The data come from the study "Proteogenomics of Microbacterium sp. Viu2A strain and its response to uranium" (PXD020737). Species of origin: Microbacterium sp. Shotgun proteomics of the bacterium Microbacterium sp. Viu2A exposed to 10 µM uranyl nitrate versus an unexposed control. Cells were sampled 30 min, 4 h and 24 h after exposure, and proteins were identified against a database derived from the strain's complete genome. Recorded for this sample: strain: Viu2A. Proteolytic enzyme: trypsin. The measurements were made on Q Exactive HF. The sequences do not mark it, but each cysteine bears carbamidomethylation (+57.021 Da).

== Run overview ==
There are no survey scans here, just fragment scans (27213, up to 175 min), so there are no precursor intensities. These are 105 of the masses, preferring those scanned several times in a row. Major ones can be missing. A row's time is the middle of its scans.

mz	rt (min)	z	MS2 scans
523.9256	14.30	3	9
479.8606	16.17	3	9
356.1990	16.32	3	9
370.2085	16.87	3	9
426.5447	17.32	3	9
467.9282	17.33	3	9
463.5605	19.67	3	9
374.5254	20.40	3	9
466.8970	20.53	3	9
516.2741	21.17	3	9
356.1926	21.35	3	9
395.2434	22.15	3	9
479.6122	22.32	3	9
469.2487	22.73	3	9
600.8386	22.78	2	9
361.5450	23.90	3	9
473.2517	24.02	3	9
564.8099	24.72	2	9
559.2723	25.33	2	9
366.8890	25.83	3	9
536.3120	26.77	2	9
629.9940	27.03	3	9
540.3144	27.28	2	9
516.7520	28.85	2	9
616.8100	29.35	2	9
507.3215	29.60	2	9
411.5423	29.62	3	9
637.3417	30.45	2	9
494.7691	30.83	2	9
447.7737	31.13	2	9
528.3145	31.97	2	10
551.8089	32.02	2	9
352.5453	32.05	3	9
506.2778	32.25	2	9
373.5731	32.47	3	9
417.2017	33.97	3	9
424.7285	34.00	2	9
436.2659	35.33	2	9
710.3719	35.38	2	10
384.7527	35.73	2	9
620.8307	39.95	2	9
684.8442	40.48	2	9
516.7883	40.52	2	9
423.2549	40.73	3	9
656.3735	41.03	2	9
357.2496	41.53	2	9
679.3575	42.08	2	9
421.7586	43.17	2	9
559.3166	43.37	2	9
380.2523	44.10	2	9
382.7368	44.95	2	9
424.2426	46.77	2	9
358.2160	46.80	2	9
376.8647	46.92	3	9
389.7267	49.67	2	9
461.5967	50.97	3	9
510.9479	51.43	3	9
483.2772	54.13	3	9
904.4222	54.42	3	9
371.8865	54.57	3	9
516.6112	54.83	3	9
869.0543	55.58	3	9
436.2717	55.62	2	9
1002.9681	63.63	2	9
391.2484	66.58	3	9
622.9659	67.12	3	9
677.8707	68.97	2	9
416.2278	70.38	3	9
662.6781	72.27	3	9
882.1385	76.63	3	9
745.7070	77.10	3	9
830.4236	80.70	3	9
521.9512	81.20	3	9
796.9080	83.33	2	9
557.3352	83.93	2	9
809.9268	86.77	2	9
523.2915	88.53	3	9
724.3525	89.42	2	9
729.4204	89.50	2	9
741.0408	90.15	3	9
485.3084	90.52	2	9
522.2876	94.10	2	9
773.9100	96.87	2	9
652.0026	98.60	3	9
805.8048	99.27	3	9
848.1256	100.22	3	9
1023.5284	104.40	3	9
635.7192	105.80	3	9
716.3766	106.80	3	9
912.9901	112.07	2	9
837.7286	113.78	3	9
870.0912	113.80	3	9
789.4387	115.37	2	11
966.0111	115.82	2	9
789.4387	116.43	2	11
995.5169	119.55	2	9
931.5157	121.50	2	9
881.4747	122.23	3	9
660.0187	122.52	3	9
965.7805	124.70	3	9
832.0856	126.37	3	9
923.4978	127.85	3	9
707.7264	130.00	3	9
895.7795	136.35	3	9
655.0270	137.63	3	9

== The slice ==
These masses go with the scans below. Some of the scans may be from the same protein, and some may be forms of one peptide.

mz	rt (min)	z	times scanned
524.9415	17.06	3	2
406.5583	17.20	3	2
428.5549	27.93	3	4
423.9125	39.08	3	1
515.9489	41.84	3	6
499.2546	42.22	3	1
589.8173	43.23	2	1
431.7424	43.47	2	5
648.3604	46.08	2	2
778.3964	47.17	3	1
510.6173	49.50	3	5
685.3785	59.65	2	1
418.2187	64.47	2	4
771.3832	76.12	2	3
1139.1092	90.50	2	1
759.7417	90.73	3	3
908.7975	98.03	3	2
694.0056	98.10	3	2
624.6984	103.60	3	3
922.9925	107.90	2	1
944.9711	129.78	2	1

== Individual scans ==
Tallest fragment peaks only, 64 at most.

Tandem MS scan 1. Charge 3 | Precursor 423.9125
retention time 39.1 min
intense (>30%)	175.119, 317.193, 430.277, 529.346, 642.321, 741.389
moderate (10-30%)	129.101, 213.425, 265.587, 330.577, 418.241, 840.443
Identified fragments:
* 175.119 = y_1
* 317.193 = y_3
* 418.241 = prec-NH3³⁺
* 430.277 = y_4
* 529.346 = y_5
* 642.321 = b_6
* 741.389 = b_7
Likeliest peptide: VRAGEEVVLAAR
How sure: high
Protein: tRNA pseudouridine synthase B (truB, A0AAD3X4A1, Microbacterium maritypicum)

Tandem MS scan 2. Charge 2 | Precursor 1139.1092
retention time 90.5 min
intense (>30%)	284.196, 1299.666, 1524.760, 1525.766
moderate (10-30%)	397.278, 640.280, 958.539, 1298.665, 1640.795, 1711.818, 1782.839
Identified fragments:
* 284.196 = b_3
* 397.278 = b_4
* 1298.665 = y_12
* 1524.760 = y_14
* 1525.766 = y_14+i
Likeliest peptide: LAVLVAADPEPQDQVVEVAGTR
How sure: low
Protein: Fe-S cluster assembly protein HesB (NMQ05_11975, A0ACD4B2H7, Microbacterium maritypicum), if the peptide is right

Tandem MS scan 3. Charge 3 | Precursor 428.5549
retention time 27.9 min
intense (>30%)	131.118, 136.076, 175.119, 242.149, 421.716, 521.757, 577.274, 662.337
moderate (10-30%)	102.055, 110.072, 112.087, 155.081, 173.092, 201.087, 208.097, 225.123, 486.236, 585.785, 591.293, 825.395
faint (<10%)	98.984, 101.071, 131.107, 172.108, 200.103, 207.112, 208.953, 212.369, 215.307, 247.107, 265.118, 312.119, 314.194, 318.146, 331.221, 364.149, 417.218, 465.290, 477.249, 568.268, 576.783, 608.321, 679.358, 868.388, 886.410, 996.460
Identified fragments:
* 101.071 = imm. Q
* 102.055 = imm. E
* 112.087 = imm. R-NH3
* 136.076 = imm. Y
* 172.108 = int. QA-CO
* 173.092 = int. AE-CO
* 175.119 = y_1
* 200.103 = int. QA
* 201.087 = int. AE
* 225.123 = b_2-NH3
* 242.149 = b_2
* 314.194 = y_2-NH3
* 331.221 = y_2
* 364.149 = int. AEY
* 421.716 = y_6²⁺
* 477.249 = y_3-NH3
* 486.236 = y_7²⁺
* 521.757 = y_8²⁺
* 576.783 = y_9-H2O²⁺
* 577.274 = y_9-NH3²⁺
* 585.785 = y_9²⁺
* 591.293 = y_4-NH3
* 608.321 = y_4
* 662.337 = y_5-NH3
* 679.358 = y_5
* 825.395 = y_6-NH3
Likeliest peptide: LQAEYANYRR
How sure: very high
Protein: Protein GrpE (grpE, A0AAJ5VAQ6, Microbacterium maritypicum)

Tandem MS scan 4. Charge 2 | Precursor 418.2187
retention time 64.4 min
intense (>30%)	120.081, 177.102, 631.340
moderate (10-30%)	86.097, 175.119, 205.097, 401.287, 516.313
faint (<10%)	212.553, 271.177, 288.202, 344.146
Identified fragments:
* 86.097 = imm. L/I
* 120.081 = imm. F
* 175.119 = y_1
* 177.102 = a_2
* 205.097 = b_2
* 271.177 = y_2-NH3
* 288.202 = y_2
* 344.146 = int. DDI
* 401.287 = y_3
* 516.313 = y_4
* 631.340 = y_5
Likeliest peptide: GFDDIIR
How sure: very high
Protein: Xaa-Pro aminopeptidase (F6W70_05575, A0AAD3ZZT5, Microbacterium maritypicum)

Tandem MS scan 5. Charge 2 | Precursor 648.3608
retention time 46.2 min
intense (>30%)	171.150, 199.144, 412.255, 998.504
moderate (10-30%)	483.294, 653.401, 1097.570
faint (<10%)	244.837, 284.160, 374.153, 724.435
Identified fragments:
* 171.150 = a_2
* 199.144 = b_2
* 412.255 = b_4
* 483.294 = y_5
* 653.401 = y_7
* 724.435 = y_8
* 998.504 = y_10
* 1097.570 = y_11
Likeliest peptide: VVVNCAGIAPPAK
How sure: very high
Protein: Short-chain dehydrogenase (MTE01_30460, A0A4Y3QPM3, Microbacterium testaceum)

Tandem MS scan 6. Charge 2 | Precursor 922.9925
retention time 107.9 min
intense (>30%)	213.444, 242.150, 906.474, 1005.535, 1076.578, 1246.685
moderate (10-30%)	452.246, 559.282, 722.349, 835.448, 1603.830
Identified fragments:
* 242.150 = b_2
* 452.246 = b_4-H2O
* 559.282 = y_5
* 722.349 = y_6
* 906.474 = y_8
* 1005.535 = y_9
* 1076.578 = y_10
* 1246.685 = y_12
* 1603.830 = y_15
Likeliest peptide: QLLDEGLAVALYPEGTR
How sure: high
Protein: 1-acyl-sn-glycerol-3-phosphate acyltransferase (NMQ05_10675, A0ACD4B290, Microbacterium maritypicum)

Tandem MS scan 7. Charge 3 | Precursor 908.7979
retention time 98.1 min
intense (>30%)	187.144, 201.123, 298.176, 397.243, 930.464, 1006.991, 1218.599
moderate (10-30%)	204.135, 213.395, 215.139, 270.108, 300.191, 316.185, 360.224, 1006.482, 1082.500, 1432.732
Identified fragments:
* 187.144 = a_2
* 201.123 = int. TV
* 204.135 = y_2
* 215.139 = b_2
* 270.108 = int. PGD
* 298.176 = b_3-H2O
* 300.191 = int. TVV
* 316.185 = b_3
* 360.224 = y_4
* 397.243 = b_4-H2O
* 930.464 = y_10
* 1006.482 = y_19²⁺
* 1006.991 = y_19²⁺+i
* 1218.599 = y_12
* 1432.732 = y_14
Likeliest peptide: TLTVVAQPGDYFTLCKPGMIGDGVGK
How sure: high
Protein: EfeM/EfeO family lipoprotein (NMQ05_10435, A0ACD4B1M9, Microbacterium maritypicum)

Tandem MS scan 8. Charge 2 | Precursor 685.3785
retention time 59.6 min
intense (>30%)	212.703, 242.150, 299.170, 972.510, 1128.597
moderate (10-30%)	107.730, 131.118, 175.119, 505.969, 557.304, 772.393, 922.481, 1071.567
Identified fragments:
* 175.119 = y_1
* 242.150 = b_2
* 299.170 = b_3
* 557.304 = y_5
* 772.393 = y_7
* 972.510 = y_9
* 1128.597 = y_11
Likeliest peptide: LQGVSLSQGPIDR
How sure: very high
Protein: PH domain-containing protein (F6W70_12515, A0AAD3X2H9, Microbacterium maritypicum)

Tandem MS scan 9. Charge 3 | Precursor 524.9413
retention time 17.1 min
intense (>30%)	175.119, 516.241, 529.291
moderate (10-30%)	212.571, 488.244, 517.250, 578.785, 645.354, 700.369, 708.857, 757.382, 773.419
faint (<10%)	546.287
Identified fragments:
* 175.119 = y_1
* 488.244 = a_4
* 516.241 = b_4
* 529.291 = y_8²⁺
* 546.287 = y_4
* 578.785 = b_9²⁺
* 645.354 = y_5
* 708.857 = y_11²⁺
* 773.419 = y_6
Likeliest peptide: RTEEQRQVEIER
How sure: very high
Protein: Protein GrpE (grpE, A0AAJ5VAQ6, Microbacterium maritypicum)

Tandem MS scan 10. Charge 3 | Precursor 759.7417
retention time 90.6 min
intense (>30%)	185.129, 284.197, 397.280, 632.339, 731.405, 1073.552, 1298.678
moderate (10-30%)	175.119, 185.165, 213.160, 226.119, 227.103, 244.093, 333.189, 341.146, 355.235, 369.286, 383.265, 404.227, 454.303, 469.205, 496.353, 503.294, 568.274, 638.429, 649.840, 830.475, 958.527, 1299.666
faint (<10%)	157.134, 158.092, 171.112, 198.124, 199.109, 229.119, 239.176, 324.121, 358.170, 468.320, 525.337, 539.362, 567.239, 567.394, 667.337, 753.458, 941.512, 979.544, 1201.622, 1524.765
Identified fragments:
* 157.134 = a_2
* 158.092 = y_1-NH3
* 171.112 = int. AV
* 175.119 = y_1
* 185.129 = b_2
* 185.165 = int. VL-CO
* 198.124 = int. PQ-CO
* 199.109 = int. PE-CO
* 213.160 = int. VL
* 226.119 = int. PQ
* 227.103 = int. PE
* 229.119 = int. VE
* 244.093 = int. QD
* 284.197 = b_3
* 333.189 = y_3
* 341.146 = int. PQD
* 355.235 = int. LVAA
* 369.286 = a_4
* 383.265 = int. AVLV
* 397.280 = b_4
* 404.227 = y_4
* 469.205 = int. PQDQ
* 496.353 = b_5
* 503.294 = y_5
* 567.239 = int. PEPQD
* 567.394 = b_6
* 568.274 = int. PQDQV
* 632.339 = y_6
* 638.429 = b_7
* 649.840 = y_12²⁺
* 731.405 = y_7
* 753.458 = b_8
* 830.475 = y_8
* 941.512 = y_9-NH3
* 958.527 = y_9
* 979.544 = b_10
* 1073.552 = y_10
* 1201.622 = y_11
* 1298.678 = y_12
* 1524.765 = y_14
Likeliest peptide: LAVLVAADPEPQDQVVEVAGTR
How sure: very high
Protein: Fe-S cluster assembly protein HesB (NMQ05_11975, A0ACD4B2H7, Microbacterium maritypicum)

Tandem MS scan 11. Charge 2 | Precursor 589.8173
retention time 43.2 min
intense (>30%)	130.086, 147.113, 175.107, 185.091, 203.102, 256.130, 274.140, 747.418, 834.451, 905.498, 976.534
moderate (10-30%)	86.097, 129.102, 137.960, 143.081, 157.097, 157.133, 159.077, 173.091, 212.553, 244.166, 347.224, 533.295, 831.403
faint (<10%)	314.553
Identified fragments:
* 86.097 = imm. L/I
* 129.102 = y_1-H2O
* 130.086 = y_1-NH3
* 143.081 = int. AA
* 147.113 = y_1
* 159.077 = int. AS
* 173.091 = int. TA
* 175.107 = a_2
* 185.091 = b_2-H2O
* 203.102 = b_2
* 256.130 = b_3-H2O
* 274.140 = b_3
* 347.224 = y_3
* 533.295 = y_5
* 747.418 = y_7
* 834.451 = y_8
* 905.498 = y_9
* 976.534 = y_10
Likeliest peptide: TTAASTLADTVK
How sure: very high
Protein: Hypothetical MoxR-like ATPase (MLI01_00740, A0A4Y4B2X2, Microbacterium maritypicum)

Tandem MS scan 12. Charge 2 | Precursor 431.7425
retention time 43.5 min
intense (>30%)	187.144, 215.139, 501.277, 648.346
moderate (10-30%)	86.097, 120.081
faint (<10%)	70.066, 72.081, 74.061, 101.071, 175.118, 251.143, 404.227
Identified fragments:
* 70.066 = imm. P
* 74.061 = a_1
* 86.097 = imm. L/I
* 101.071 = imm. Q
* 120.081 = imm. F
* 175.118 = y_1
* 187.144 = a_2
* 215.139 = b_2
* 251.143 = y_4²⁺
* 404.227 = y_3
* 501.277 = y_4
* 648.346 = y_5
Likeliest peptide: TLFPQTR
How sure: very high
Protein: EfeM/EfeO family lipoprotein (NMQ05_10435, A0ACD4B1M9, Microbacterium maritypicum)

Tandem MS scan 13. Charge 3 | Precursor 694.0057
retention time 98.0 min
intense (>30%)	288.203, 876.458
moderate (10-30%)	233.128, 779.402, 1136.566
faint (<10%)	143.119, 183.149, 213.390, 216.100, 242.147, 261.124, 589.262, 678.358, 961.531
Identified fragments:
* 216.100 = b_2
* 233.128 = int. PY-CO
* 261.124 = int. PY
* 288.203 = y_2
* 589.262 = int. PTFQD
* 678.358 = y_5
* 779.402 = y_6
* 876.458 = y_7
* 1136.566 = y_9
Likeliest peptide: NTLGIDASGDPYPTFQDLR
How sure: high
Protein: ABC transporter substrate-binding protein (F6W70_05415, A0AAD3ZZA7, Microbacterium maritypicum)

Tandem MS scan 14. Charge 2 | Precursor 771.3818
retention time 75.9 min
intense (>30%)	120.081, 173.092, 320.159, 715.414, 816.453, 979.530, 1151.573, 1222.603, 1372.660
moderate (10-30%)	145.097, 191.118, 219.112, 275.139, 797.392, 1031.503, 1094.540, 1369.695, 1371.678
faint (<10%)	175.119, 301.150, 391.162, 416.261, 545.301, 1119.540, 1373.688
Identified fragments:
* 120.081 = imm. F
* 145.097 = a_2
* 173.092 = b_2
* 175.119 = y_1
* 191.118 = int. AF-CO
* 219.112 = int. AF
* 320.159 = b_3
* 391.162 = int. FAGD
* 416.261 = y_3
* 545.301 = y_4
* 715.414 = y_6
* 816.453 = y_7
* 979.530 = y_8
* 1094.540 = y_9
* 1151.573 = y_10
* 1222.603 = y_11
* 1369.695 = y_12
Likeliest peptide: TAFAGDYTGLEIQR
How sure: very high
Protein: FAD-binding protein (NMQ05_03100, A0ACD4B7N3, Microbacterium maritypicum)

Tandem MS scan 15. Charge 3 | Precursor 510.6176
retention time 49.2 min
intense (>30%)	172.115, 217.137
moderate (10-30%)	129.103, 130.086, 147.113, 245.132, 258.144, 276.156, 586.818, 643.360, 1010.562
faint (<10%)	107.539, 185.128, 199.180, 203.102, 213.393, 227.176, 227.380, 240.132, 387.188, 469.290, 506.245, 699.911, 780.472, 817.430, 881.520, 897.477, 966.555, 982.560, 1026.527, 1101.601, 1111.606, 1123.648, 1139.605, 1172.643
Identified fragments:
* 129.103 = y_1-H2O
* 130.086 = y_1-NH3
* 147.113 = y_1
* 185.128 = int. IA
* 199.180 = int. LI-CO
* 203.102 = y_3²⁺
* 217.137 = a_2
* 227.176 = int. LI
* 245.132 = b_2
* 258.144 = y_2-H2O
* 276.156 = y_2
* 387.188 = y_3-H2O
* 469.290 = int. IAQR
* 506.245 = y_4
* 586.818 = y_10²⁺
* 643.360 = y_11²⁺
* 817.430 = y_7
Likeliest peptide: MLIAQRPTLTEEK
How sure: very high
Protein: DNA-directed RNA polymerase subunit alpha (NMQ05_14460, A0ACD4B485, Microbacterium maritypicum)

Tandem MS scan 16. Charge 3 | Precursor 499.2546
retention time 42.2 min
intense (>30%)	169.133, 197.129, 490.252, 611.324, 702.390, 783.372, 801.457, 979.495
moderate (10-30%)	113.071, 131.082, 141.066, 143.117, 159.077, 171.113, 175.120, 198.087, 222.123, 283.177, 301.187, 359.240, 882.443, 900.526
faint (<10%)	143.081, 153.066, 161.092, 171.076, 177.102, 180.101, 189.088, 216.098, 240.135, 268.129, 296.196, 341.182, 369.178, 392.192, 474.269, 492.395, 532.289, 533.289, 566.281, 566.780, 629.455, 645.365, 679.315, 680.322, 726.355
Identified fragments:
* 131.082 = a_2
* 141.066 = b_2-H2O
* 143.117 = int. GL-CO
* 159.077 = b_2
* 161.092 = int. ST-CO
* 169.133 = int. PV-CO
* 171.076 = int. ST-H2O
* 171.113 = int. GL
* 175.120 = y_1
* 189.088 = int. ST
* 197.129 = int. PV
* 198.087 = b_3-H2O
* 216.098 = b_3
* 359.240 = y_3
* 369.178 = int. PVGD
* 392.192 = y_7²⁺
* 474.269 = y_4
* 490.252 = y_9²⁺
* 611.324 = y_5
* 726.355 = y_6
* 783.372 = y_7
* 882.443 = y_8
* 979.495 = y_9
Likeliest peptide: GTGLSTPVGDHDLAR
How sure: very high
Protein: Aminopeptidase (MLI01_27680, A0A4Y4BD97, Microbacterium maritypicum)

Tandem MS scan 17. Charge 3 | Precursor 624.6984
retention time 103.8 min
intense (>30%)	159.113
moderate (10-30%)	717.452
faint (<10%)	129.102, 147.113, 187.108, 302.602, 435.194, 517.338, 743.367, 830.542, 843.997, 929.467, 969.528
Identified fragments:
* 129.102 = y_1-H2O
* 147.113 = y_1
* 159.113 = a_2
* 187.108 = b_2
* 517.338 = y_5
* 717.452 = y_7
* 830.542 = y_8
* 929.467 = b_8
Likeliest peptide: SVDEVRDKLISLGLSLK
How sure: high
Protein: DNA-directed RNA polymerase subunit alpha (NMQ05_14460, A0ACD4B485, Microbacterium maritypicum)

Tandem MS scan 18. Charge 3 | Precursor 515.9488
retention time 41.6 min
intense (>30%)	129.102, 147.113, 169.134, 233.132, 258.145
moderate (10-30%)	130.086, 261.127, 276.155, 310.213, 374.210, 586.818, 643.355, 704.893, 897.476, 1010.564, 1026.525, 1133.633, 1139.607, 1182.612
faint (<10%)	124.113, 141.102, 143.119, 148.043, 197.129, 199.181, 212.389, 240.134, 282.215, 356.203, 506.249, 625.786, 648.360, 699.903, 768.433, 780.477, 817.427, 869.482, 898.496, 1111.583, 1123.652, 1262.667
Compared with scan 15, the neutral mass is about 15.99 Da heavier. The peaks in common include scan 15's y_1, y_2, y_4, y_7, y_10²⁺ and y_11²⁺. Moved by the same mass: that scan's b_2 to 261.127.
Identified fragments:
* 129.102 = y_1-H2O
* 130.086 = y_1-NH3
* 147.113 = y_1
* 197.129 = b_2-CH4SO
* 233.132 = a_2
* 258.145 = y_2-H2O
* 261.127 = b_2
* 276.155 = y_2
* 310.213 = b_3-CH4SO
* 356.203 = b_3-H2O
* 374.210 = b_3
* 506.249 = y_4
* 586.818 = y_10²⁺
* 643.355 = y_11²⁺
* 699.903 = y_12²⁺
* 817.427 = y_7
Likeliest peptide: M(+15.99)LIAQRPTLTEEK
How sure: very high
Protein: DNA-directed RNA polymerase subunit alpha (NMQ05_14460, A0ACD4B485, Microbacterium maritypicum)

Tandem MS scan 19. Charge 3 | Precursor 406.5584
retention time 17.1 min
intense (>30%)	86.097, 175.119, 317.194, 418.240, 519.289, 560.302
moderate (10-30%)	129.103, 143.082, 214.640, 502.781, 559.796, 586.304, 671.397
Identified fragments:
* 86.097 = imm. L/I
* 143.082 = int. AA
* 175.119 = y_1
* 317.194 = y_3
* 418.240 = y_4
* 502.781 = y_9²⁺
* 519.289 = y_5
* 559.796 = y_10²⁺
* 586.304 = b_5
Likeliest peptide: VNDRTITTAAR
How sure: very high
Protein: ABC transporter substrate-binding protein (F6W70_05415, A0AAD3ZZA7, Microbacterium maritypicum)

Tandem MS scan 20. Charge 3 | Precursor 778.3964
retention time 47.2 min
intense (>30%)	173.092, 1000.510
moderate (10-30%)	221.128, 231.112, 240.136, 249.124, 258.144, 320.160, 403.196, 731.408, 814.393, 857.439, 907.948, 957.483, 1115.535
Identified fragments:
* 173.092 = b_2
* 221.128 = int. FT-CO
* 231.112 = int. FT-H2O
* 249.124 = int. FT
* 258.144 = y_2-NH3
* 320.160 = b_3
* 403.196 = b_4-H2O
* 731.408 = y_6
* 1000.510 = y_9
* 1115.535 = y_10
Likeliest peptide: TAFTVTGDRVAVDGPDAEQKQK
How sure: low
Protein: EfeM/EfeO family lipoprotein (NMQ05_10435, A0ACD4B1M9, Microbacterium maritypicum), if the peptide is right

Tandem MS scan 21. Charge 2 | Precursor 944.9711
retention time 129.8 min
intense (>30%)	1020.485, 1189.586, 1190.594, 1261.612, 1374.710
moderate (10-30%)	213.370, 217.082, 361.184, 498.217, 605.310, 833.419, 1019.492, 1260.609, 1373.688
Identified fragments:
* 217.082 = b_2
* 361.184 = y_3
* 498.217 = b_5-H2O
* 605.310 = y_5
* 833.419 = y_7
* 1019.492 = y_9
* 1189.586 = y_11
* 1260.609 = y_12
* 1373.688 = y_13
Likeliest peptide: SEEGLLAGLADLDMIEGR
How sure: high
Protein: FAD-binding protein (NMQ05_03100, A0ACD4B7N3, Microbacterium maritypicum)

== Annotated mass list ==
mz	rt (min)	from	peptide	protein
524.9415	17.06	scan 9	RTEEQRQVEIER	grpE
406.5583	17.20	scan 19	VNDRTITTAAR	ABC transporter substrate-binding protein (A0AAD3ZZA7)
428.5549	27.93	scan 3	LQAEYANYRR	grpE
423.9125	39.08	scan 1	VRAGEEVVLAAR	truB
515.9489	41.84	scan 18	M(+15.99)LIAQRPTLTEEK	DNA-directed RNA polymerase subunit alpha (A0ACD4B485)
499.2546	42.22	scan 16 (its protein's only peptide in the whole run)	GTGLSTPVGDHDLAR	Aminopeptidase (A0A4Y4BD97) (rests on one peptide)
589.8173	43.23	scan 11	TTAASTLADTVK	Hypothetical MoxR-like ATPase (A0A4Y4B2X2)
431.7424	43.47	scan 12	TLFPQTR	EfeM/EfeO family lipoprotein (A0ACD4B1M9)
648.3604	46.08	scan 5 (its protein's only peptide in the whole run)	VVVNCAGIAPPAK	Short-chain dehydrogenase (A0A4Y3QPM3) (rests on one peptide)
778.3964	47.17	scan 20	TAFTVTGDRVAVDGPDAEQKQK (uncertain)	EfeM/EfeO family lipoprotein (A0ACD4B1M9), if the peptide is right
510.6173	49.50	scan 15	MLIAQRPTLTEEK	DNA-directed RNA polymerase subunit alpha (A0ACD4B485)
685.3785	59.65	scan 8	LQGVSLSQGPIDR	PH domain-containing protein (A0AAD3X2H9)
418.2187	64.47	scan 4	GFDDIIR	Xaa-Pro aminopeptidase (A0AAD3ZZT5)
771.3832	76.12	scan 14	TAFAGDYTGLEIQR	FAD-binding protein (A0ACD4B7N3)
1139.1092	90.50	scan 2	LAVLVAADPEPQDQVVEVAGTR (uncertain)	Fe-S cluster assembly protein HesB (A0ACD4B2H7), if the peptide is right
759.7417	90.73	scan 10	LAVLVAADPEPQDQVVEVAGTR	Fe-S cluster assembly protein HesB (A0ACD4B2H7)
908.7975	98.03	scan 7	TLTVVAQPGDYFTLCKPGMIGDGVGK	EfeM/EfeO family lipoprotein (A0ACD4B1M9)
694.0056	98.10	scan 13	NTLGIDASGDPYPTFQDLR	ABC transporter substrate-binding protein (A0AAD3ZZA7)
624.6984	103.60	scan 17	SVDEVRDKLISLGLSLK	DNA-directed RNA polymerase subunit alpha (A0ACD4B485)
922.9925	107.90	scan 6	QLLDEGLAVALYPEGTR	1-acyl-sn-glycerol-3-phosphate acyltransferase (A0ACD4B290)
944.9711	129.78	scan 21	SEEGLLAGLADLDMIEGR	FAD-binding protein (A0ACD4B7N3)

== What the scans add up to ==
- Scans 3 and 9: 2 peptides of Protein GrpE (grpE, A0AAJ5VAQ6, Microbacterium maritypicum). These scans cover residues 91-112 of its 217 residues.
- Scans 7 and 12: 2 peptides of EfeM/EfeO family lipoprotein (NMQ05_10435, A0ACD4B1M9, Microbacterium maritypicum). These scans cover residues 95-120 and 179-185 of its 410 residues. Scan 20 may belong here too.
- Scans 13 and 19: 2 peptides of ABC transporter substrate-binding protein (F6W70_05415, A0AAD3ZZA7, Microbacterium maritypicum). These scans cover residues 415-433 and 436-446 of its 550 residues.
- Scans 14 and 21: 2 peptides of FAD-binding protein (NMQ05_03100, A0ACD4B7N3, Microbacterium maritypicum). These scans cover residues 130-143 and 462-479 of its 576 residues.
- Scans 15, 17 and 18: 2 peptides of DNA-directed RNA polymerase subunit alpha (NMQ05_14460, A0ACD4B485, Microbacterium maritypicum). These scans cover residues 1-13 and 293-309 of its 329 residues.